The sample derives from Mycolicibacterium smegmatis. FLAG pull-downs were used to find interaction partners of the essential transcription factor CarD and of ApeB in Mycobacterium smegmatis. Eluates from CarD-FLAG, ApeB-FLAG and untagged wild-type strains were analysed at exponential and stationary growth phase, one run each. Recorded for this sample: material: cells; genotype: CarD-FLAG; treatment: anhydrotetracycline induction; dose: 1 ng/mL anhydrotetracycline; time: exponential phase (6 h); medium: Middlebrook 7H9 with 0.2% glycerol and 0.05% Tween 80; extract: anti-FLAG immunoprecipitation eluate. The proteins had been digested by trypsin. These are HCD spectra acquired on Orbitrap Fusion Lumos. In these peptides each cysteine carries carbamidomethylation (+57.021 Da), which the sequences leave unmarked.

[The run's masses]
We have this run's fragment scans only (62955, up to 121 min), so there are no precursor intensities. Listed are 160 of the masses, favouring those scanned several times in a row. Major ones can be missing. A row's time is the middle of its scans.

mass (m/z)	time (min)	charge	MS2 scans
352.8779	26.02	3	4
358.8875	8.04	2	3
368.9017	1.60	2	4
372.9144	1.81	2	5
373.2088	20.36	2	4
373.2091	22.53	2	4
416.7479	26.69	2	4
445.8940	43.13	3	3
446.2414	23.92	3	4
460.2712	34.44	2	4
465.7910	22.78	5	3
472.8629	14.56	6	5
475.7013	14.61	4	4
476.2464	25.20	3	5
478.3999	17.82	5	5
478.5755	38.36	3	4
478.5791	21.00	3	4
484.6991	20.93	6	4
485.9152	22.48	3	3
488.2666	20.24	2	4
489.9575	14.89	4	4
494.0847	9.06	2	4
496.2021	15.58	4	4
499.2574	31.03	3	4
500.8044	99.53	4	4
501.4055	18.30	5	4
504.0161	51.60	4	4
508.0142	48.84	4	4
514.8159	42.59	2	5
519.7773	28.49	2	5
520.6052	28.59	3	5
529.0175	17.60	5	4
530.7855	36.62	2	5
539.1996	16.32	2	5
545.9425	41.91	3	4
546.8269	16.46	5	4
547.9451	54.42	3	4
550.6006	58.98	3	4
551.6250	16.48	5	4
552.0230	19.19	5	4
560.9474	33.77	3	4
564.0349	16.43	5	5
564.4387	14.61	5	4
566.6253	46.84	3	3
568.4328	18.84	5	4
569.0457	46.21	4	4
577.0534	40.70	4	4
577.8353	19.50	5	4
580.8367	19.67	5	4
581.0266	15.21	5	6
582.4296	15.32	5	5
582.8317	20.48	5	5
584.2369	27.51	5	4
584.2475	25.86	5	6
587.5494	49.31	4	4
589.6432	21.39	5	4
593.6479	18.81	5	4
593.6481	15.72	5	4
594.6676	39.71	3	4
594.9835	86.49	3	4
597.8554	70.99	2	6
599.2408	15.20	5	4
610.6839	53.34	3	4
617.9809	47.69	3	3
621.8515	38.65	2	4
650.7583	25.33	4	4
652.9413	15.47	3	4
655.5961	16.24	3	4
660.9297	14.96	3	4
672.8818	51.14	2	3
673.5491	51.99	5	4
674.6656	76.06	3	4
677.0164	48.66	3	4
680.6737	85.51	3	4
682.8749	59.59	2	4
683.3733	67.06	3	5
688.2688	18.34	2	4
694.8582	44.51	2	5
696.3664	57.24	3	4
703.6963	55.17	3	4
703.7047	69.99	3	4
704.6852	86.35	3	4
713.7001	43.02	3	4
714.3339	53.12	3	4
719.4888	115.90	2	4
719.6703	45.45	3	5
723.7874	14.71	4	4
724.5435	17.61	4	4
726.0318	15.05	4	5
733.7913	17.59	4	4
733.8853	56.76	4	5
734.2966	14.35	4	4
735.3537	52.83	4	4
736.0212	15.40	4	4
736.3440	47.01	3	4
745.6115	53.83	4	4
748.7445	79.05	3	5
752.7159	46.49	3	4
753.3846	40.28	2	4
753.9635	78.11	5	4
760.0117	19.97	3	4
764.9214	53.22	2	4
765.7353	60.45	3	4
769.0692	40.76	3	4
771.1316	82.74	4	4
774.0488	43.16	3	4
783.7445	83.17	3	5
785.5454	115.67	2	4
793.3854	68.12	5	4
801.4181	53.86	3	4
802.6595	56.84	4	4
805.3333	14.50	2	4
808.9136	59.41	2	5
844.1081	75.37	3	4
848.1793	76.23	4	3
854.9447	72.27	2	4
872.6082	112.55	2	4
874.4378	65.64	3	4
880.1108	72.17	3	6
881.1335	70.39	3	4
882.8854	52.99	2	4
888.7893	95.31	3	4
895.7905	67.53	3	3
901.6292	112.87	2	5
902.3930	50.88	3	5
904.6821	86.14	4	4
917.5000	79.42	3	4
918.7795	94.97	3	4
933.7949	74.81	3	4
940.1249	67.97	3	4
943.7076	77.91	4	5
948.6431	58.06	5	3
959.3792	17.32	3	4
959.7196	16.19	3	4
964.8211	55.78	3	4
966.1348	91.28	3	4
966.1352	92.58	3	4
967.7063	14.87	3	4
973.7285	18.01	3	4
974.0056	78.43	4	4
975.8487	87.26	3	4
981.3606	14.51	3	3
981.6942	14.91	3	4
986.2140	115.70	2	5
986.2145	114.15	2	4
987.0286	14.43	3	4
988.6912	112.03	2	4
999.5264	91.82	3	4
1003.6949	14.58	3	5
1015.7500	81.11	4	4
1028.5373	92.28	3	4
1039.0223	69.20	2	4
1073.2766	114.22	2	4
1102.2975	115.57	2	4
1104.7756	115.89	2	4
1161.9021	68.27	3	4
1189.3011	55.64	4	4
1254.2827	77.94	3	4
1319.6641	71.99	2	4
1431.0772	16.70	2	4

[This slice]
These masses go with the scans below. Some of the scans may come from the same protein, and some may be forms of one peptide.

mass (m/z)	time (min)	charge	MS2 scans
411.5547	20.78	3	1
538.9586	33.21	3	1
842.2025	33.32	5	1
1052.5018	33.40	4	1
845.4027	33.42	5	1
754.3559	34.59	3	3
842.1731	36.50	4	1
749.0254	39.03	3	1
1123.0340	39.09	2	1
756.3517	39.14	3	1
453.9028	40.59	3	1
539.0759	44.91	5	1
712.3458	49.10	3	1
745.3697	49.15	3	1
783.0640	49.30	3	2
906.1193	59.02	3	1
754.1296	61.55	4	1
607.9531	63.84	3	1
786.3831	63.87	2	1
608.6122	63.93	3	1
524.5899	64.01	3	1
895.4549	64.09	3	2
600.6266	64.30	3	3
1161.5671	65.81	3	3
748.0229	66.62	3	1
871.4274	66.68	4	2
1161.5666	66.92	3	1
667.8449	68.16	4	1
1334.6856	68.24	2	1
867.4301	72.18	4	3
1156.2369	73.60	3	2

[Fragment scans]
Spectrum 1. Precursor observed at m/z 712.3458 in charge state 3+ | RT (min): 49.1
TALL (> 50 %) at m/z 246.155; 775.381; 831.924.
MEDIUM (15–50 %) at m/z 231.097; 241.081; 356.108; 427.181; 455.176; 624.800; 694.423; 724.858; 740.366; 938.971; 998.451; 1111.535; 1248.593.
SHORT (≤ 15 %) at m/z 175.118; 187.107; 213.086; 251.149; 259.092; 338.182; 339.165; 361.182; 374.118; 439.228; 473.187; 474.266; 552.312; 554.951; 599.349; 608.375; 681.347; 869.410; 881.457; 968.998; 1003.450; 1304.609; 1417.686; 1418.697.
Fragment matches:
- 246.155: y2
- 775.381: y13++
- 831.924: y14++
- 998.451: y8
- 356.108: b3-H2O
- 624.800: y10++
- 724.858: y12++
- 455.176: b4-H2O
- 1111.535: y9
- 241.081: b2-H2O
- 938.971: y16++
- 1248.593: y10
- 231.097: a2
- 740.366: y6
- 881.457: y15++
- 374.118: b3
- 869.410: y7
- 474.266: y4
- 473.187: b4
- 251.149: internal IH
- 681.347: y11++
- 175.118: y1
- 259.092: b2
- 439.228: internal TSIH
- 361.182: y3
- 338.182: internal SIH
Match: EEDVLTSIHIEEHEIDAR [99%]
Source protein: DNA-directed RNA polymerase subunit beta (rpoB, P60281)

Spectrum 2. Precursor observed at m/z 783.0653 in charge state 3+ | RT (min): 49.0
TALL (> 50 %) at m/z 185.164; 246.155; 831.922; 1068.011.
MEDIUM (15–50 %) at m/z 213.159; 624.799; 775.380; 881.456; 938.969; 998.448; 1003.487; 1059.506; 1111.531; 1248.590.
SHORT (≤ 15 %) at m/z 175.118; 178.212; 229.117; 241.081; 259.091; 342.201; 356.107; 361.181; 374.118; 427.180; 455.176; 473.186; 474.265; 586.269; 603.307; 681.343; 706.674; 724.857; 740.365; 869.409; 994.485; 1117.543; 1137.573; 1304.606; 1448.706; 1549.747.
Relative to scan 1, the neutral mass is about 212.16 Da heavier. Shared peaks include scan 1's y10, y10++, y11++, y12++, y13++, y14++, y15++ and y16++. Shifted by that mass: that scan's b3 to 586.269 (b5 here).
Fragment matches:
- 185.164: a2
- 246.155: y2
- 1068.011: y18++
- 831.922: y14++
- 213.159: b2
- 775.380: y13++
- 1248.590: y10
- 998.448: y8
- 1003.487: y17++
- 1059.506: y18-NH3++
- 938.969: y16++
- 1111.531: y9
- 624.799: y10++
- 881.456: y15++
- 740.365: y6
- 356.107: internal EED-H2O
- 724.857: y12++
- 869.409: y7
- 586.269: b5
- 374.118: internal EED
- 681.343: y11++
- 342.201: b3
- 1448.706: y12
- 1117.543: y19++
- 473.186: internal VEED
- 994.485: y17-H2O++
- 603.307: y5
- 474.265: y4
- 229.117: internal VE
- 241.081: internal EE-H2O
- 259.091: internal EE
- 361.181: y3
- 175.118: y1
- 1549.747: y13
Match: LVEEDVLTSIHIEEHEIDAR [99%]
Source protein: DNA-directed RNA polymerase subunit beta (rpoB, P60281)

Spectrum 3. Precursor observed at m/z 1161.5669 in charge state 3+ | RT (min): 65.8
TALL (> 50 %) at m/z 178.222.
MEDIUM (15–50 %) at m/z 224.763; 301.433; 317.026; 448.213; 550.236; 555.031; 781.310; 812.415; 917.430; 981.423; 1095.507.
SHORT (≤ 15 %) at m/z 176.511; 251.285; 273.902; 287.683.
Fragment matches:
- 981.423: y9
- 917.430: y9-CH4SO
- 781.310: y7
- 448.213: y4
- 812.415: b9
Match: AAIDAGDVVVADKTGVIEEVSADYITVM(ox)ADDGTR [60%]
Source protein: DNA-directed RNA polymerase subunit beta (rpoB, P60281), if the peptide is right

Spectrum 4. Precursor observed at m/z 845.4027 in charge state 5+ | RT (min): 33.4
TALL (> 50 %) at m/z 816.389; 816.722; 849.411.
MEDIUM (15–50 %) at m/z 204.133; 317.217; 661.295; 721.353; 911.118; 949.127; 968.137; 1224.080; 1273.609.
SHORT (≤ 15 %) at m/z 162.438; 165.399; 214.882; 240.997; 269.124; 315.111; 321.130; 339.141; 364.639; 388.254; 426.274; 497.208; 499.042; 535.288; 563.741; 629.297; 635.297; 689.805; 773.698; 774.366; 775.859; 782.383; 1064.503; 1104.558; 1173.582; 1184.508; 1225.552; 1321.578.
Fragment matches:
- 849.411: b24+++
- 816.722: b23+++ isotope
- 816.389: b23+++
- 204.133: y2
- 949.127: b27+++
- 968.137: b28+++
- 1224.080: b23++
- 661.295: y12++
- 317.217: y3
- 721.353: y7
- 1273.609: b24++
- 775.859: b14++
- 1064.503: y10
- 689.805: y13++
- 388.254: y4
- 1321.578: y12
- 773.698: b22+++
- 321.130: b3-H2O
- 535.288: y5
- 563.741: b10++
- 497.208: b5
- 629.297: y12-CH4SO++
- 339.141: b3
- 315.111: internal GPC
- 364.639: b7++
Match: SNHGTCANQRPIVDAGQRVEAGQVIADGPCTQNGEM(ox)ALGK [90%]
Source protein: DNA-directed RNA polymerase subunit beta (rpoB, P60281)

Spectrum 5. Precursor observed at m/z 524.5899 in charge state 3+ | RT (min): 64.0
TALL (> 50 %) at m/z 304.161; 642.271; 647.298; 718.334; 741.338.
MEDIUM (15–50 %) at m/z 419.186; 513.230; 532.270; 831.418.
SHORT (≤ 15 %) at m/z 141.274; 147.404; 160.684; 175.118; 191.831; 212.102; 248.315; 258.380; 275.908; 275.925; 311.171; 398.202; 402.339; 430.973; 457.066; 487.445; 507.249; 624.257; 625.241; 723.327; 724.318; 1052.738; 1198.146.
Fragment matches:
- 718.334: y6
- 647.298: y5
- 304.161: y2
- 741.338: b7
- 642.271: b6
- 831.418: y7
- 532.270: y4
- 419.186: y3
- 513.230: b5
- 175.118: y1
- 311.171: b3
- 212.102: b2
- 398.202: b4
- 723.327: b7-H2O
- 624.257: b6-H2O
- 724.318: b7-NH3
- 625.241: b6-NH3
Match: PNVSDEVLADLDER [99%]
Source protein: DNA-directed RNA polymerase subunit beta (rpoB, P60281)

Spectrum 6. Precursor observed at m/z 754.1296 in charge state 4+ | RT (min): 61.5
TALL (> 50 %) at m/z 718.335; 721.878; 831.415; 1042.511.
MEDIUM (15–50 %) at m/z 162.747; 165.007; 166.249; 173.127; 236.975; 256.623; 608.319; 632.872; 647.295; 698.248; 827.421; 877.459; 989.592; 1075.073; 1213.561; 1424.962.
Relative to scan 5, the neutral mass is about 1441.74 Da heavier. The peaks in common include that scan's y5, y6 and y7.
Fragment matches:
- 718.335: y6
- 1042.511: b19++
- 831.415: y7
- 721.878: b13++
- 647.295: y5
- 827.421: b15++
Match: DTKLGAEEITRDIPNVSDEVLADLDER [60%]
Source protein: DNA-directed RNA polymerase subunit beta (rpoB, P60281), if the peptide is right

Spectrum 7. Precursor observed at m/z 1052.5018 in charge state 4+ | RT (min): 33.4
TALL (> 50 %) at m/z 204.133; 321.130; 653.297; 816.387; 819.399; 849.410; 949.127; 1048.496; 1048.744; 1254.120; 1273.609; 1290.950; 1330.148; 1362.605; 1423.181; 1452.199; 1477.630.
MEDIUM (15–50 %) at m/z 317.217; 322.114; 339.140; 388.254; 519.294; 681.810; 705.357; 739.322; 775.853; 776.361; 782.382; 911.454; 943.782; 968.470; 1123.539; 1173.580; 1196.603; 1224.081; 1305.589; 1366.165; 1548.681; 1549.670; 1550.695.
Compared with scan 4, this peptide measures about 16.00 Da lighter. The peaks in common include scan 4's b23++, b23+++, b24++, b24+++, b27+++, y2, y3 and y4. Shifted by that mass, divided by the ion's charge: scan 4's y5 to 519.294, y7 to 705.357, y10 to 1048.496, y12 to 1305.589, y12++ to 653.297.
Fragment matches:
- 849.410: b24+++
- 1048.496: y10
- 653.297: y12++
- 1362.605: y13
- 1273.609: b24++
- 816.387: b23+++
- 204.133: y2
- 1423.181: b27++
- 1330.148: b25++
- 949.127: b27+++
- 819.399: y8
- 321.130: b3-H2O
- 1477.630: y14
- 1550.695: b14
- 1224.081: b23++
- 388.254: y4
- 519.294: y5
- 317.217: y3
- 339.140: b3
- 1305.589: y12
- 705.357: y7
- 776.361: b14++ isotope
- 322.114: b3-NH3
- 681.810: y13++
- 1548.681: y15
- 775.853: b14++
- 739.322: y14++
Match: SNHGTCANQRPIVDAGQRVEAGQVIADGPCTQNGEMALGK [90%]
Source protein: DNA-directed RNA polymerase subunit beta (rpoB, P60281)

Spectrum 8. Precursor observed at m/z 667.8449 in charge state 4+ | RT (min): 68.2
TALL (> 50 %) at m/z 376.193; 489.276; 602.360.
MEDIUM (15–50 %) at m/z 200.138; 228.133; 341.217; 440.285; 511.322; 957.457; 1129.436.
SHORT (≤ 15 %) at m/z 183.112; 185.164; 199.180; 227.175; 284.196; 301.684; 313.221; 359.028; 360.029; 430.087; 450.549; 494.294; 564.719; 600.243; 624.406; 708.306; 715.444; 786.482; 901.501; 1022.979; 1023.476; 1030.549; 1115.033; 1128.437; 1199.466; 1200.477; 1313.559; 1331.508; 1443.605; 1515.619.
Fragment matches:
- 602.360: y5
- 489.276: y4
- 376.193: y3
- 957.457: y16++
- 228.133: b2
- 341.217: b3
- 200.138: a2
- 511.322: b5
- 440.285: b4
- 715.444: y6
- 624.406: b6
- 284.196: internal LVA
- 1023.476: y17++ isotope
- 199.180: internal LL-CO
- 301.684: y5++
- 494.294: b5-NH3
- 313.221: a3
- 1115.033: y19++
- 1022.979: y17++
- 901.501: y8
- 786.482: y7
- 227.175: internal LL
- 1030.549: y9
Match: NLLVAIMPWEGHNYEDAIILSNR [99%]
Source protein: DNA-directed RNA polymerase subunit beta (rpoB, P60281)

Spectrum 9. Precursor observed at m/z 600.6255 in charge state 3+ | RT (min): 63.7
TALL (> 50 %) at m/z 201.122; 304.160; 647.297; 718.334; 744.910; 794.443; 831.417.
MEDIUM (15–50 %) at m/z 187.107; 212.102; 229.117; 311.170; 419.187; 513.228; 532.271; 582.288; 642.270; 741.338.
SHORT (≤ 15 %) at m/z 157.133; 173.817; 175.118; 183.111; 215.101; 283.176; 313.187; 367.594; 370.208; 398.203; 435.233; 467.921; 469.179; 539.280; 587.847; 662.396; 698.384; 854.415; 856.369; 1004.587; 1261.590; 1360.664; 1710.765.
Against scan 5, the neutral mass is about 228.11 Da heavier. Shared peaks include scan 5's y1, y2, y3, y4, y5, y6 and y7. Moved by the same mass: that scan's b3 to 539.280 (b5 here), b5 to 741.338 (b7 here).
Fragment matches:
- 718.334: y6
- 201.122: a2
- 647.297: y5
- 304.160: y2
- 831.417: y7
- 741.338: b7
- 187.107: internal VS
- 532.271: y4
- 642.270: internal PNVSDE
- 419.187: y3
- 311.170: internal PNV
- 212.102: internal PN
- 229.117: b2
- 513.228: internal PNVSD
- 1261.590: y11
- 175.118: y1
- 398.203: internal PNVS
- 1360.664: y12
- 539.280: b5
Match: DIPNVSDEVLADLDER [99%]
Source protein: DNA-directed RNA polymerase subunit beta (rpoB, P60281)

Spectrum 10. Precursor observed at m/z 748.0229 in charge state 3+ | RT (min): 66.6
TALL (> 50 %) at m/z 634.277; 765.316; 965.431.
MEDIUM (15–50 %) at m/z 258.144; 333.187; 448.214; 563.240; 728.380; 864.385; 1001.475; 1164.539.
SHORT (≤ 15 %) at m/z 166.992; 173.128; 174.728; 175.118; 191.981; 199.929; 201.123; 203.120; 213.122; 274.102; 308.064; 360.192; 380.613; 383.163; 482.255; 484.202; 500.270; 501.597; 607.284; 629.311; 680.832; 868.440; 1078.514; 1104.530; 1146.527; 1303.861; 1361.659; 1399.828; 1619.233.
Fragment matches:
- 765.316: y7
- 634.277: y6
- 965.431: y9
- 333.187: y3
- 563.240: y5
- 864.385: y8
- 448.214: y4
- 1001.475: b10
- 728.380: b7
- 258.144: b3
- 1164.539: b11
- 173.128: internal TV-CO
- 383.163: y7++
- 1146.527: b11-H2O
- 1078.514: y10
- 868.440: b9-H2O
- 201.123: internal TV
- 629.311: b6
- 175.118: y1
- 500.270: b5
- 482.255: b5-H2O
- 274.102: internal SAD
Match: TGVIEEVSADYITVMADDGTR [99%]
Source protein: DNA-directed RNA polymerase subunit beta (rpoB, P60281)

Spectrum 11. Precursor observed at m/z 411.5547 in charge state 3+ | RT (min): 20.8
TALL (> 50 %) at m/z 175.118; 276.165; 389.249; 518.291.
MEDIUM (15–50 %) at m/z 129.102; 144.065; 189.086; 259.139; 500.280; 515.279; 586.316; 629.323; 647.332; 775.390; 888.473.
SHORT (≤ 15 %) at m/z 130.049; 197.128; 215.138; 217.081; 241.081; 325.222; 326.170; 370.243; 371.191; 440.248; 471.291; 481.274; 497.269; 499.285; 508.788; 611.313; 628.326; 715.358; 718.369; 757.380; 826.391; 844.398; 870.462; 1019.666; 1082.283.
Fragment matches:
- 276.165: y2
- 389.249: y3
- 518.291: y4
- 175.118: y1
- 189.086: a2
- 500.280: y4-H2O
- 629.323: y5-H2O
- 259.139: y2-NH3
- 775.390: y7
- 647.332: y5
- 515.279: b5
- 586.316: b6
- 888.473: y8
- 508.788: y9++
- 197.128: internal IT-H2O
- 370.243: internal KLGA
- 440.248: b4-H2O
- 757.380: y7-H2O
- 217.081: b2
- 371.191: internal LGAE
- 215.138: internal IT
- 715.358: b7
- 497.269: b5-H2O
- 870.462: y8-H2O
- 718.369: y6
- 826.391: b8-H2O
- 844.398: b8
Match: DTKLGAEEITR [99%]
Source protein: DNA-directed RNA polymerase subunit beta (rpoB, P60281)

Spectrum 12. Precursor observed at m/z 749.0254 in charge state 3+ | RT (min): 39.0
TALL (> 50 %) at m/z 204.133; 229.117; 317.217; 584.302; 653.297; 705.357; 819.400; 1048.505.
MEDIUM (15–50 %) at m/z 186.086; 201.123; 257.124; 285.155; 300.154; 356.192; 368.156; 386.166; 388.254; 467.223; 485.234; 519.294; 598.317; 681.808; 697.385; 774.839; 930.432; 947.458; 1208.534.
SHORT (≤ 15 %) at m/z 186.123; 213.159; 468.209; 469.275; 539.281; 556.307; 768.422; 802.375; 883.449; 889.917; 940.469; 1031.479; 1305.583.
Relative to scan 7, the neutral mass is about 1961.92 Da lighter. Shared peaks include that scan's y4, y5, y7, y8, y10, y12, y12++ and y13++.
Fragment matches:
- 204.133: y2
- 819.400: y8
- 584.302: b6
- 705.357: y7
- 317.217: y3
- 653.297: y12++
- 1048.505: y10
- 229.117: b2
- 485.234: b5
- 388.254: y4
- 257.124: internal AGQ
- 201.123: a2
- 356.192: internal AGQV
- 947.458: y9
- 930.432: y9-NH3
- 519.294: y5
- 697.385: b7
- 681.808: y13++
- 467.223: b5-H2O
- 300.154: b3
- 774.839: y15++
- 186.086: internal GQ
- 1208.534: y11
- 285.155: internal GQV
- 386.166: internal EAGQ
- 556.307: a6
- 468.209: b5-NH3
- 186.123: y2-H2O
- 802.375: y8-NH3
- 940.469: b10
- 1305.583: y12
- 768.422: b8
- 1031.479: y10-NH3
- 883.449: b9
- 213.159: internal VI
Match: VEAGQVIADGPCTQNGEMALGK [99%]
Source protein: DNA-directed RNA polymerase subunit beta (rpoB, P60281)

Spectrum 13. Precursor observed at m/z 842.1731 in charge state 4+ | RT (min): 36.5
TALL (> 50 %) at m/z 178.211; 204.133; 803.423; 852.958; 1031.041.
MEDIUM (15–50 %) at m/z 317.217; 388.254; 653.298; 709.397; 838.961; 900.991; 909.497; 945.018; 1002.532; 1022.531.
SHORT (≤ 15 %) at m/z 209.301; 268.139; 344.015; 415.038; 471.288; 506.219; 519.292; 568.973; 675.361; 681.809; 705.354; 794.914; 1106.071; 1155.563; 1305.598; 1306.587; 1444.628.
Against scan 7, the neutral mass is about 841.31 Da lighter. Recurring here: that scan's y2, y3, y4, y5, y7, y12, y12++ and y13++. Moved by the same mass, divided by the ion's charge: that scan's b14 to 709.397 (b6 here), b23++ to 803.423 (b15++ here), b24++ to 852.958 (b16++ here), b24+++ to 568.973 (b16+++ here), b25++ to 909.497 (b17++ here).
Fragment matches:
- 852.958: b16++
- 803.423: b15++
- 1031.041: b20++
- 204.133: y2
- 909.497: b17++
- 945.018: b18++
- 1002.532: b19++
- 317.217: y3
- 653.298: y12++
- 388.254: y4
- 709.397: b6
- 1022.531: b20-NH3++
- 900.991: b17-NH3++
- 705.354: y7
- 675.361: b12++
- 519.292: y5
- 681.809: y13++
- 268.139: b2-NH3
- 794.914: b15-NH3++
- 568.973: b16+++
- 1305.598: y12
Match: QRPIVDAGQRVEAGQVIADGPCTQNGEMALGK [90%]
Source protein: DNA-directed RNA polymerase subunit beta (rpoB, P60281)

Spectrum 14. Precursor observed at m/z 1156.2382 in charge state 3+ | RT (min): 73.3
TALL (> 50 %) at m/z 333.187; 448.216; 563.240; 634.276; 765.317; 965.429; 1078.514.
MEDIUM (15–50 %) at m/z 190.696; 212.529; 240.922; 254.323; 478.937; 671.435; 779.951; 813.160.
Compared with scan 10, the neutral mass is about 1224.65 Da heavier. Recurring here: that scan's y3, y4, y5, y6, y7, y9 and y10.
Fragment matches:
- 765.317: y7
- 965.429: y9
- 333.187: y3
- 1078.514: y10
- 634.276: y6
- 448.216: y4
- 563.240: y5
Match: AAIDAGDVVVADKTGVIEEVSADYITVMADDGTR [60%]
Source protein: DNA-directed RNA polymerase subunit beta (rpoB, P60281), if the peptide is right

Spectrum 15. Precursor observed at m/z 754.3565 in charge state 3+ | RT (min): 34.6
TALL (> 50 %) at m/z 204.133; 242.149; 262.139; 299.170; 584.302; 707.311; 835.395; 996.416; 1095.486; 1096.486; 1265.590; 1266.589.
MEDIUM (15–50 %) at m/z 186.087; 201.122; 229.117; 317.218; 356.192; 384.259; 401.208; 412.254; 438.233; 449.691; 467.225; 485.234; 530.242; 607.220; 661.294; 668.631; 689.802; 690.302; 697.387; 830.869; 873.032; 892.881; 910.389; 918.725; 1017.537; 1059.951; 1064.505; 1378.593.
Compared with scan 12, this peptide measures about 15.99 Da heavier. Shared peaks include scan 12's b2, b5, b6, b7, y2 and y3. Shifted by that mass, divided by the ion's charge: that scan's y8 to 835.395, y10 to 1064.505, y12++ to 661.294, y13++ to 689.802.
Fragment matches:
- 204.133: y2
- 242.149: internal ALG
- 835.395: y8
- 584.302: b6
- 661.294: y12++
- 317.218: y3
- 229.117: b2
- 201.122: a2
- 690.302: y13++ isotope
- 485.234: b5
- 689.802: y13++
- 1064.505: y10
- 412.254: internal QVIA
- 697.387: b7
- 467.225: b5-H2O
- 356.192: internal AGQV
- 1378.593: y13
- 830.869: y16-NH3++
Match: VEAGQVIADGPCTQNGEM(ox)ALGK [90%]
Source protein: DNA-directed RNA polymerase subunit beta (rpoB, P60281)

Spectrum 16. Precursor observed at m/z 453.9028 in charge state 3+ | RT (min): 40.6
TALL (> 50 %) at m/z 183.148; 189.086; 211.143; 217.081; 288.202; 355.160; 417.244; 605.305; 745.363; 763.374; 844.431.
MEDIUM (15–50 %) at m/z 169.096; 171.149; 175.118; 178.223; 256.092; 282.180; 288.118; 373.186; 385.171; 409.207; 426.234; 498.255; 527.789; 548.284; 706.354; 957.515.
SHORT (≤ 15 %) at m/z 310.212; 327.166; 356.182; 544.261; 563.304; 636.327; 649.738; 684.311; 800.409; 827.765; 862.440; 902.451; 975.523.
Fragment matches:
- 189.086: a2
- 217.081: b2
- 844.431: y8-H2O
- 605.305: y5
- 745.363: y7-H2O
- 211.143: internal PL
- 183.148: internal PL-CO
- 763.374: y7
- 288.202: y2
- 417.244: y3
- 498.255: b5
- 548.284: y4
- 169.096: internal AP
- 957.515: y9-H2O
- 527.789: y10-H2O++
- 706.354: y6
- 288.118: b3
- 282.180: internal APL
- 175.118: y1
- 385.171: b4
- 373.186: y7-H2O++
- 310.212: internal PLV
- 862.440: y8
- 563.304: y11-H2O++
- 636.327: b7-H2O
- 975.523: y9
Match: SEAPLVGTGMELR [99%]
Source protein: DNA-directed RNA polymerase subunit beta (rpoB, P60281)

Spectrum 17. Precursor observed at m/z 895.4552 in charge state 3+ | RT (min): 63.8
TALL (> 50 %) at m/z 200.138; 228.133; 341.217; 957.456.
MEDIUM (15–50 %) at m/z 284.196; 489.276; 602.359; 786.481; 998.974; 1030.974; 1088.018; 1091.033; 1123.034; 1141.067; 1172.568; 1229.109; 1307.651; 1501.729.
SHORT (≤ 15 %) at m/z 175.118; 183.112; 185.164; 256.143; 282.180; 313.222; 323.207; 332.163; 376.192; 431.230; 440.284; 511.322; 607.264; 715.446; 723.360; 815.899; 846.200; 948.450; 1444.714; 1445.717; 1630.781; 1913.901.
Against scan 8, the neutral mass is about 15.99 Da heavier. Recurring here: scan 8's b4, b5, y3, y4, y5, y6, y7 and y16++. Moved by the same mass, divided by the ion's charge: that scan's y17++ to 1030.974, y19++ to 1123.034.
Fragment matches:
- 957.456: y16++
- 341.217: b3
- 200.138: a2
- 228.133: b2
- 1123.034: y19++
- 1172.568: y20++
- 1030.974: y17++
- 786.481: y7
- 1501.729: y13
- 602.359: y5
- 1091.033: y19-CH4SO++
- 489.276: y4
- 998.974: y17-CH4SO++
- 1307.651: y11
- 284.196: internal LVA
- 1229.109: y21++
- 376.192: y3
- 1913.901: y16
- 323.207: b3-H2O
- 313.222: a3
- 1445.717: y12 isotope
- 511.322: b5
- 440.284: b4
- 1630.781: y14
- 948.450: y16-H2O++
- 1444.714: y12
- 332.163: internal AIM(ox)
- 715.446: y6
- 431.230: internal VAIM(ox)
- 175.118: y1
- 607.264: internal PWEGH
Match: NLLVAIM(ox)PWEGHNYEDAIILSNR [99%]
Source protein: DNA-directed RNA polymerase subunit beta (rpoB, P60281)

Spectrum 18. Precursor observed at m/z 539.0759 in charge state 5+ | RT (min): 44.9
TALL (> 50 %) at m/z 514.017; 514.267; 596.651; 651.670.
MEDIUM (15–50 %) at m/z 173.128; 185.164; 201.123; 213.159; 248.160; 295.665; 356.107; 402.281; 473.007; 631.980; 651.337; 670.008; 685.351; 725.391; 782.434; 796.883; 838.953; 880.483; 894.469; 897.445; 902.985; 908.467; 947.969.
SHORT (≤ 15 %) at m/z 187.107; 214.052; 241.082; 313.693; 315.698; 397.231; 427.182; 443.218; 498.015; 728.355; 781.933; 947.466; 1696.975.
Fragment matches:
- 631.980: y16+++
- 185.164: a2
- 248.160: y2
- 213.159: b2
- 796.883: y13++
- 295.665: y5++
- 728.355: y12++
Match: LVEEDVLTSIHIEEHEIDARDTK [90%]
Source protein: DNA-directed RNA polymerase subunit beta (rpoB, P60281)

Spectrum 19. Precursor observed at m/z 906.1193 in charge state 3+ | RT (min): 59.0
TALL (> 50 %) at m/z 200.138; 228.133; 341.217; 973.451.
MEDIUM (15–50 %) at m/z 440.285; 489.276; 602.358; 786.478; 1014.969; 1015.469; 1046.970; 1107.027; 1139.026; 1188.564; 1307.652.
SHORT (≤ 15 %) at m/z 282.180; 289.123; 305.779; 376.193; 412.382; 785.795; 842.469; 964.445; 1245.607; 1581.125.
Fragment matches:
- 341.217: b3
- 200.138: a2
- 973.451: y16++
- 228.133: b2
- 1046.970: y17++
- 1015.469: y17-CH4SO++ isotope
- 1139.026: y19++
- 489.276: y4
- 1107.027: y19-CH4SO++
- 1307.652: y11
- 1188.564: y20++
- 786.478: y7
- 1014.969: y17-CH4SO++
- 602.358: y5
- 440.285: b4
- 376.193: y3
- 964.445: y16-H2O++
Match: NLLVAIM(ox)PW(diox)EGHNYEDAIILSNR [35%]
Source protein: DNA-directed RNA polymerase subunit beta (rpoB, P60281), if the peptide is right

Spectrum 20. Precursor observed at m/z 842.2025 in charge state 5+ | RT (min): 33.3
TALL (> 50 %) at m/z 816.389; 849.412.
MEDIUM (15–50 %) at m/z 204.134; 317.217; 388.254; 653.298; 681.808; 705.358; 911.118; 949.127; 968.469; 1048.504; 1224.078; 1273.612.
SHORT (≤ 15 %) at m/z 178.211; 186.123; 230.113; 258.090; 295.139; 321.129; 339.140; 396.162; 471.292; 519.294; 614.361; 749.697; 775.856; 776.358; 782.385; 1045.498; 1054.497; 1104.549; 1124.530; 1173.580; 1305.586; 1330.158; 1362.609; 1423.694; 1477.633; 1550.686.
The same neutral mass as scan 7, at another charge and at about the same time. The peaks in common include that scan's y5, y7, y10, y12, y12++, y13, y13++ and y14.
Fragment matches:
- 849.412: b24+++
- 816.389: b23+++
- 653.298: y12++
- 204.134: y2
- 949.127: b27+++
- 317.217: y3
- 1048.504: y10
- 705.358: y7
- 1224.078: b23++
- 1273.612: b24++
- 388.254: y4
- 681.808: y13++
- 519.294: y5
- 776.358: b14++ isotope
- 775.856: b14++
- 1305.586: y12
- 339.140: b3
- 321.129: b3-H2O
- 230.113: internal TQ
- 1362.609: y13
- 258.090: internal PC
- 186.123: y2-H2O
- 396.162: b4
- 1330.158: b25++
- 1477.633: y14
Match: SNHGTCANQRPIVDAGQRVEAGQVIADGPCTQNGEMALGK [90%]
Source protein: DNA-directed RNA polymerase subunit beta (rpoB, P60281)

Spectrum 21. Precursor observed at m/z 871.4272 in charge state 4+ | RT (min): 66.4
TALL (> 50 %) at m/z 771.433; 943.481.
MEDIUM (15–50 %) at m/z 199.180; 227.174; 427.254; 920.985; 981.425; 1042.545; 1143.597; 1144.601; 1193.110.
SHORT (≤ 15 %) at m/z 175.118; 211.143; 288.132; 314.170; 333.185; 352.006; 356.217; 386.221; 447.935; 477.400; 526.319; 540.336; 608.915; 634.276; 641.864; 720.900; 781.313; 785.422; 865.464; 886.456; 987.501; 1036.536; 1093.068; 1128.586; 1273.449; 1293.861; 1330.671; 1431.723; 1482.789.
Against scan 10, this peptide measures about 1240.63 Da heavier. Recurring here: that scan's y1, y3 and y6.
Fragment matches:
- 981.425: y9
- 333.185: y3
- 781.313: y7
- 634.276: y6
- 175.118: y1
Match: AAIDAGDVVVADKTGVIEEVSADYITVM(ox)ADDGTR [60%]
Source protein: DNA-directed RNA polymerase subunit beta (rpoB, P60281), if the peptide is right

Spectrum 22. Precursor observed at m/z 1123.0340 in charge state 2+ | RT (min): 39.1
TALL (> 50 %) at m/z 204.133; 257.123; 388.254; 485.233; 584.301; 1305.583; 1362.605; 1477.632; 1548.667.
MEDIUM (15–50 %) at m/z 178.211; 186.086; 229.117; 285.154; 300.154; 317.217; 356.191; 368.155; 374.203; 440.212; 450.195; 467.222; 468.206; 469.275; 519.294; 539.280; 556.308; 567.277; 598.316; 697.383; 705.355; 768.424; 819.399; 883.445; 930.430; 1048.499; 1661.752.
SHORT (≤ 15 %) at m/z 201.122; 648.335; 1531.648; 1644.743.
Same neutral mass as scan 12, at another charge and at about the same time. Shared peaks include that scan's y2, y3, y4, y5, y7, y8, y10 and y12.
Fragment matches:
- 1362.605: y13
- 584.301: b6
- 485.233: b5
- 1548.667: y15
- 204.133: y2
- 257.123: internal AGQ
- 1305.583: y12
- 1477.632: y14
- 388.254: y4
- 356.191: internal AGQV
- 229.117: b2
- 1661.752: y16
- 519.294: y5
- 317.217: y3
- 467.222: b5-H2O
- 285.154: internal GQV
- 819.399: y8
- 186.086: internal GQ
- 705.355: y7
- 697.383: b7
- 567.277: b6-NH3
- 300.154: b3
- 468.206: b5-NH3
- 1048.499: y10
- 556.308: a6
- 883.445: b9
- 930.430: y9-NH3
- 768.424: b8
- 201.122: a2
- 1531.648: y15-NH3
- 648.335: y6
Match: VEAGQVIADGPCTQNGEMALGK [99%]
Source protein: DNA-directed RNA polymerase subunit beta (rpoB, P60281)

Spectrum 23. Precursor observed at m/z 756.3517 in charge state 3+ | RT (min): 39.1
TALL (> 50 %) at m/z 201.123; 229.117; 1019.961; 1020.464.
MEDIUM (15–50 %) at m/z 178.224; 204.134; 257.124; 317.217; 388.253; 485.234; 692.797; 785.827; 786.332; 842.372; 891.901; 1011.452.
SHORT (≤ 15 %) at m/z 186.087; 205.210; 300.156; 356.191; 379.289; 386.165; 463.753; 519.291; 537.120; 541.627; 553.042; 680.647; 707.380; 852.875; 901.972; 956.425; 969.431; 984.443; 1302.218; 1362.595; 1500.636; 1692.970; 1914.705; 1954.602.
Compared with scan 12, this peptide measures about 21.98 Da heavier. The peaks in common include that scan's b2, b3, b5, y2, y3, y4 and y5. Shifted by that mass, divided by the ion's charge: that scan's y9 to 969.431, y13++ to 692.797, y15++ to 785.827.
Fragment matches:
- 201.123: a2
- 1020.464: y20++ isotope
- 229.117: b2
- 1019.961: y20++
- 842.372: y16++
- 204.134: y2
- 692.797: y13++
- 257.124: internal AGQ
- 786.332: y15++ isotope
- 891.901: y17++
- 317.217: y3
- 1011.452: y20-NH3++
- 785.827: y15++
- 485.234: b5
- 388.253: y4
- 984.443: y19++
- 356.191: internal AGQV
- 519.291: y5
- 186.087: internal GQ
- 300.156: b3
- 386.165: internal EAGQ
- 969.431: y9
Match: VEAGQVIADGPCTQNGEMALGK and a sodium ion in place of a proton (+21.982 Da), position not fixed by the fragments [90%]
Source protein: DNA-directed RNA polymerase subunit beta (rpoB, P60281)

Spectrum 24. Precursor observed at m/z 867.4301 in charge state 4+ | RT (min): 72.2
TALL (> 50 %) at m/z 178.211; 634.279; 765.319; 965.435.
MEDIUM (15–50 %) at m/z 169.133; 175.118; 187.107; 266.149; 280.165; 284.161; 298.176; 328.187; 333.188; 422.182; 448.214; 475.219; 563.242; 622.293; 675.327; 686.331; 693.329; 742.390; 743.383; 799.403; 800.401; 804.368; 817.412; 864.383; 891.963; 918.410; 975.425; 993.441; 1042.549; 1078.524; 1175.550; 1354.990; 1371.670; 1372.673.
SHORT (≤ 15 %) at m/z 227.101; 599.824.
Against scan 10, the neutral mass is about 1224.64 Da heavier. The peaks in common include scan 10's y3, y4, y5, y6, y7, y8, y9 and y10.
Fragment matches:
- 765.319: y7
- 965.435: y9
- 634.279: y6
- 864.383: y8
- 563.242: y5
- 333.188: y3
- 1078.524: y10
- 448.214: y4
- 175.118: y1
Match: AAIDAGDVVVADKTGVIEEVSADYITVMADDGTR [90%]
Source protein: DNA-directed RNA polymerase subunit beta (rpoB, P60281)

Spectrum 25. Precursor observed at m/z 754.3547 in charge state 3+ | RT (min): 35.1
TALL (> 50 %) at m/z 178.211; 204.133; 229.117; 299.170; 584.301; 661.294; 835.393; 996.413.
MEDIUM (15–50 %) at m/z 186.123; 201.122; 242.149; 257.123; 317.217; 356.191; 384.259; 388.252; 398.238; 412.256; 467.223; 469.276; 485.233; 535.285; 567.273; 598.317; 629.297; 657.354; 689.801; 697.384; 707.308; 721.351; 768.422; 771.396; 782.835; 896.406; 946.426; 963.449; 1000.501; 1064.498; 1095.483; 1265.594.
Same precursor as scan 15. Shared peaks include that scan's b6, b7, y2, y3, y8, y10, y12++ and y13++.
Fragment matches:
- 204.133: y2
- 835.393: y8
- 584.301: b6
- 229.117: b2
- 661.294: y12++
- 1064.498: y10
- 721.351: y7
- 257.123: internal AGQ
- 242.149: internal ALG
- 697.384: b7
- 201.122: a2
- 946.426: y9-NH3
- 771.396: y8-CH4SO
- 963.449: y9
- 356.191: internal AGQV
- 485.233: b5
- 467.223: b5-H2O
- 317.217: y3
- 689.801: y13++
- 567.273: b6-NH3
- 1000.501: y10-CH4SO
- 535.285: y5
- 768.422: b8
- 412.256: internal QVIA
- 782.835: y15++
- 388.252: y4
- 398.238: internal GQVI
- 186.123: y2-H2O
- 657.354: y7-CH4SO
- 629.297: y12-CH4SO++
Match: VEAGQVIADGPCTQNGEM(ox)ALGK [99%]
Source protein: DNA-directed RNA polymerase subunit beta (rpoB, P60281)

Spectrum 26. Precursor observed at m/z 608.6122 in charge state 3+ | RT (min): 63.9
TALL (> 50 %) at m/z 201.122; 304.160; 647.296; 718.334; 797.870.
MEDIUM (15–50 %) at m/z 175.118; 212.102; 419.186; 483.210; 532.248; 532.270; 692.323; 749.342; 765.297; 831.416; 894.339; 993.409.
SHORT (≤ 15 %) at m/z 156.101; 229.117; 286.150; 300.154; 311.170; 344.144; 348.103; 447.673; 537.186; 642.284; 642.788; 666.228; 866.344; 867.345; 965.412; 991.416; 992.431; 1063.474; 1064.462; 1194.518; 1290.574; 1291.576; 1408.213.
Compared with scan 9, the neutral mass is about 23.96 Da heavier. Shared peaks include that scan's b2, y1, y2, y3, y4, y5, y6 and y7. Moved by the same mass: that scan's b7 to 765.297.
Fragment matches:
- 304.160: y2
- 718.334: y6
- 201.122: a2
- 647.296: y5
- 894.339: b8
- 831.416: y7
- 765.297: b7
- 532.270: y4
- 419.186: y3
- 212.102: internal PN
- 993.409: b9
- 175.118: y1
- 666.228: internal PNVSD(al)E
- 867.345: a8 isotope
- 866.344: a8
- 965.412: a9
- 229.117: b2
- 286.150: y2-H2O
- 537.186: internal PNVSD(al)
- 311.170: internal PNV
- 300.154: internal LAD
- 344.144: internal DLD
Match: DIPNVSDEVLADLDER + an aluminium ion in place of three protons (+23.958 Da) (site open) [90%]
Source protein: DNA-directed RNA polymerase subunit beta (rpoB, P60281)

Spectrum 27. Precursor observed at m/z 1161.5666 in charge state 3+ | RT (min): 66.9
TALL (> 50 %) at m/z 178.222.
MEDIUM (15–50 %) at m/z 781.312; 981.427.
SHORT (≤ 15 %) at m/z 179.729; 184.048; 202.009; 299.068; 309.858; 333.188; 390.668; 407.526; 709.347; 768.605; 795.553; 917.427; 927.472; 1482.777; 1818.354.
Relative to scan 24, this peptide measures about 15.99 Da heavier. The peaks in common include that scan's y3. Moved by the same mass: that scan's y7 to 781.312, y9 to 981.427.
Fragment matches:
- 781.312: y7
- 981.427: y9
- 917.427: y9-CH4SO
- 927.472: b19++
- 333.188: y3
- 1482.777: b16
Match: AAIDAGDVVVADKTGVIEEVSADYITVM(ox)ADDGTR [60%]
Source protein: DNA-directed RNA polymerase subunit beta (rpoB, P60281), if the peptide is right

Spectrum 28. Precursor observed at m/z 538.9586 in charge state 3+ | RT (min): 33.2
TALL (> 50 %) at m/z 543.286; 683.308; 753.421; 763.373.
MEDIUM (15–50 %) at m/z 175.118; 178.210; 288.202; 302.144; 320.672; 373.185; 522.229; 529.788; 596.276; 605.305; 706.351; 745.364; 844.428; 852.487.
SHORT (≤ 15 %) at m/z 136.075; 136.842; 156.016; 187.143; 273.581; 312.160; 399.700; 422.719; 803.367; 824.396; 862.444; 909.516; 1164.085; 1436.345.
Compared with scan 16, the neutral mass is about 255.17 Da heavier. Shared peaks include scan 16's y1, y2, y5, y6, y7 and y8. Moved by the same mass: that scan's b3 to 543.286 (b5 here), b5 to 753.421 (b7 here).
Fragment matches:
- 753.421: b7
- 763.373: y7
- 543.286: b5
- 320.672: b6++
- 605.305: y5
- 175.118: y1
- 706.351: y6
- 852.487: b8
- 745.364: y7-H2O
- 373.185: y7-H2O++
- 844.428: y8-H2O
- 288.202: y2
- 422.719: y8-H2O++
- 862.444: y8
- 909.516: b9
- 312.160: b6-NH3++
Match: VRSEAPLVGTGMELR [99%]
Source protein: DNA-directed RNA polymerase subunit beta (rpoB, P60281)

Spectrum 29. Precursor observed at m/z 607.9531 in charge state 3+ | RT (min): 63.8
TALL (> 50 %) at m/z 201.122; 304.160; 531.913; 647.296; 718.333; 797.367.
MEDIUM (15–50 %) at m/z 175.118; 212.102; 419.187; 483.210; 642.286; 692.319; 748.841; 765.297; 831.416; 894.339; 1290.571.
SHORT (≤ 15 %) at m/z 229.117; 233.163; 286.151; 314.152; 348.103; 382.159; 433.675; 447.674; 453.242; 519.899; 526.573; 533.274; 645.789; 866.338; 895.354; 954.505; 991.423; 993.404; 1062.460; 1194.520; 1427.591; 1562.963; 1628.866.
Against scan 9, the neutral mass is about 21.98 Da heavier. Recurring here: scan 9's b2, y1, y2, y3, y5, y6 and y7.
Fragment matches:
- 304.160: y2
- 201.122: a2
- 718.333: y6
- 797.367: y14++
- 647.296: y5
- 531.913: y14+++
- 831.416: y7
- 748.841: y13++
- 212.102: internal PN
- 419.187: y3
- 642.286: y11++
- 1290.571: b12
- 175.118: y1
- 229.117: b2
- 991.423: b9
- 286.151: y2-H2O
Match: DIPNVSDEVLADLDER and a sodium ion in place of a proton (+21.982 Da), position not fixed by the fragments [90%]
Source protein: DNA-directed RNA polymerase subunit beta (rpoB, P60281)

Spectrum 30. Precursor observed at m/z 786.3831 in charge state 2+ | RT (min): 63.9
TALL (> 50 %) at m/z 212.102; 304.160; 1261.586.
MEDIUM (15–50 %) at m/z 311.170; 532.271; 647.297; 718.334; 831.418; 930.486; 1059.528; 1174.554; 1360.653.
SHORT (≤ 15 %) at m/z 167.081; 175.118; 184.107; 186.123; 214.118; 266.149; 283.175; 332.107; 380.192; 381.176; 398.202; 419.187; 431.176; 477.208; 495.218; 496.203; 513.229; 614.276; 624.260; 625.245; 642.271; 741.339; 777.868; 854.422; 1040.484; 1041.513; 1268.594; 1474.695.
The same neutral mass as scan 5, at another charge and at about the same time. The peaks in common include scan 5's b7, y1, y2, y3, y4, y5, y6 and y7.
Fragment matches:
- 212.102: b2
- 304.160: y2
- 1261.586: y11
- 831.418: y7
- 311.170: b3
- 718.334: y6
- 930.486: y8
- 532.271: y4
- 1059.528: y9
- 1174.554: y10
- 1360.653: y12
- 647.297: y5
- 513.229: b5
- 175.118: y1
- 642.271: b6
- 184.107: a2
- 398.202: b4
- 741.339: b7
- 186.123: internal NV-CO
- 777.868: prec-NH3++
- 419.187: y3
- 1041.513: y9-H2O
- 1474.695: y13
- 496.203: b5-NH3
- 381.176: b4-NH3
- 625.245: b6-NH3
- 214.118: internal NV
- 431.176: internal VSDE
- 854.422: b8
- 283.175: a3
- 495.218: b5-H2O
- 332.107: internal SDE
- 380.192: b4-H2O
- 624.260: b6-H2O
- 1268.594: b12
- 614.276: a6
- 1040.484: b10
Match: PNVSDEVLADLDER [99%]
Source protein: DNA-directed RNA polymerase subunit beta (rpoB, P60281)

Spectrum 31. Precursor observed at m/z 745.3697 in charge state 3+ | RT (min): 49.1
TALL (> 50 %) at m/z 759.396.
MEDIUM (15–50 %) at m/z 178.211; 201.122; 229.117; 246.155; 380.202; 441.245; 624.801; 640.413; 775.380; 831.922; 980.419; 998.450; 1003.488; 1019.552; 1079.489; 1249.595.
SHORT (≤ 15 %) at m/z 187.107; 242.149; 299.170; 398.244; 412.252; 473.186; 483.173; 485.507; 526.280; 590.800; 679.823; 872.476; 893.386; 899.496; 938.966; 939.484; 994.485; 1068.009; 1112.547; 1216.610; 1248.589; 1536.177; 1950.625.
Against scan 1, this peptide measures about 99.07 Da heavier. Shared peaks include scan 1's y2, y8, y10, y10++, y13++, y14++ and y16++. Moved by the same mass: scan 1's b3 to 473.186 (b4 here).
Fragment matches:
- 246.155: y2
- 775.380: y13++
- 201.122: a2
- 831.922: y14++
- 1003.488: y17++
- 229.117: b2
- 998.450: y8
- 624.801: y10++
- 1248.589: y10
- 1068.009: y18++
- 473.186: b4
- 994.485: y17-H2O++
- 938.966: y16++
Match: VEEDVLTSIHIEEHEIDAR [99%]
Source protein: DNA-directed RNA polymerase subunit beta (rpoB, P60281)

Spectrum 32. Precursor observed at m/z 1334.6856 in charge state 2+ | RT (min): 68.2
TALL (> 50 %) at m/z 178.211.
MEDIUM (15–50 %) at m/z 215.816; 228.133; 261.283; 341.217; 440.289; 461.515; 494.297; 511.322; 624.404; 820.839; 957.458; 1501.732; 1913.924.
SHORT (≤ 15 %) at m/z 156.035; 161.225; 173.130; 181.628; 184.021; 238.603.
Same neutral mass as scan 8, at another charge and at about the same time. The peaks in common include that scan's b2, b3, b4, b5, b6 and y16++.
Fragment matches:
- 1913.924: y16
- 511.322: b5
- 341.217: b3
- 624.404: b6
- 957.458: y16++
- 1501.732: y13
- 440.289: b4
- 494.297: b5-NH3
- 228.133: b2
Match: NLLVAIMPWEGHNYEDAIILSNR [90%]
Source protein: DNA-directed RNA polymerase subunit beta (rpoB, P60281)

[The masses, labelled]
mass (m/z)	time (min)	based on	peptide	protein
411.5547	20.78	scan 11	DTKLGAEEITR	rpoB
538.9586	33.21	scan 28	VRSEAPLVGTGMELR	rpoB
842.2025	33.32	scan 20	SNHGTCANQRPIVDAGQRVEAGQVIADGPCTQNGEMALGK	rpoB
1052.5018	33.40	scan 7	SNHGTCANQRPIVDAGQRVEAGQVIADGPCTQNGEMALGK	rpoB
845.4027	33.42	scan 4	SNHGTCANQRPIVDAGQRVEAGQVIADGPCTQNGEM(ox)ALGK	rpoB
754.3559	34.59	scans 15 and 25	VEAGQVIADGPCTQNGEM(ox)ALGK	rpoB
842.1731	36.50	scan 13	QRPIVDAGQRVEAGQVIADGPCTQNGEMALGK	rpoB
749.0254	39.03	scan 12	VEAGQVIADGPCTQNGEMALGK	rpoB
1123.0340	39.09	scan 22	VEAGQVIADGPCTQNGEMALGK	rpoB
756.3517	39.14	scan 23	VEAGQVIADGPCTQNGEMALGK with a sodium ion in place of a proton (+21.982 Da) (unlocalised)	rpoB
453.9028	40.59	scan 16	SEAPLVGTGMELR	rpoB
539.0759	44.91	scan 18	LVEEDVLTSIHIEEHEIDARDTK	rpoB
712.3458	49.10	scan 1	EEDVLTSIHIEEHEIDAR	rpoB
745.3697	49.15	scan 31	VEEDVLTSIHIEEHEIDAR	rpoB
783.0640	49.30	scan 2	LVEEDVLTSIHIEEHEIDAR	rpoB
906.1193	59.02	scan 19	NLLVAIM(ox)PW(diox)EGHNYEDAIILSNR (only a guess)	rpoB, if the peptide is right
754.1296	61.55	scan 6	DTKLGAEEITRDIPNVSDEVLADLDER (uncertain)	rpoB, if the peptide is right
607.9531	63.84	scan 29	DIPNVSDEVLADLDER and a sodium ion in place of a proton (+21.982 Da), position not fixed by the fragments	rpoB
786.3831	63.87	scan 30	PNVSDEVLADLDER	rpoB
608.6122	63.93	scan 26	DIPNVSDEVLADLDER, carrying an aluminium ion in place of three protons (+23.958 Da) at an undetermined site	rpoB
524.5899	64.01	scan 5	PNVSDEVLADLDER	rpoB
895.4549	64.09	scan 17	NLLVAIM(ox)PWEGHNYEDAIILSNR	rpoB
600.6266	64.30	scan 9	DIPNVSDEVLADLDER	rpoB
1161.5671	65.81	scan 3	AAIDAGDVVVADKTGVIEEVSADYITVM(ox)ADDGTR (uncertain)	rpoB, if the peptide is right
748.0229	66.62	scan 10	TGVIEEVSADYITVMADDGTR	rpoB
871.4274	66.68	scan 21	AAIDAGDVVVADKTGVIEEVSADYITVM(ox)ADDGTR (uncertain)	rpoB, if the peptide is right
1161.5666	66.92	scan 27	AAIDAGDVVVADKTGVIEEVSADYITVM(ox)ADDGTR (uncertain)	rpoB, if the peptide is right
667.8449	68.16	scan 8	NLLVAIMPWEGHNYEDAIILSNR	rpoB
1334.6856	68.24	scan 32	NLLVAIMPWEGHNYEDAIILSNR	rpoB
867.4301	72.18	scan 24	AAIDAGDVVVADKTGVIEEVSADYITVMADDGTR	rpoB
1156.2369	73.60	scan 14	AAIDAGDVVVADKTGVIEEVSADYITVMADDGTR (uncertain)	rpoB, if the peptide is right

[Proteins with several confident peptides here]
- Scans 1, 2, 4, 5, 7, 8, 9, 10, 11, 12, 13, 15, 16, 17, 18, 20, 22, 23, 24, 25, 26, 28, 29, 30, 31 and 32: 15 peptides of DNA-directed RNA polymerase subunit beta (rpoB, P60281). These scans cover residues 610-658 and 669-778 of its 1169 residues. Scans 3, 6, 14, 19, 21 and 27 may belong here too.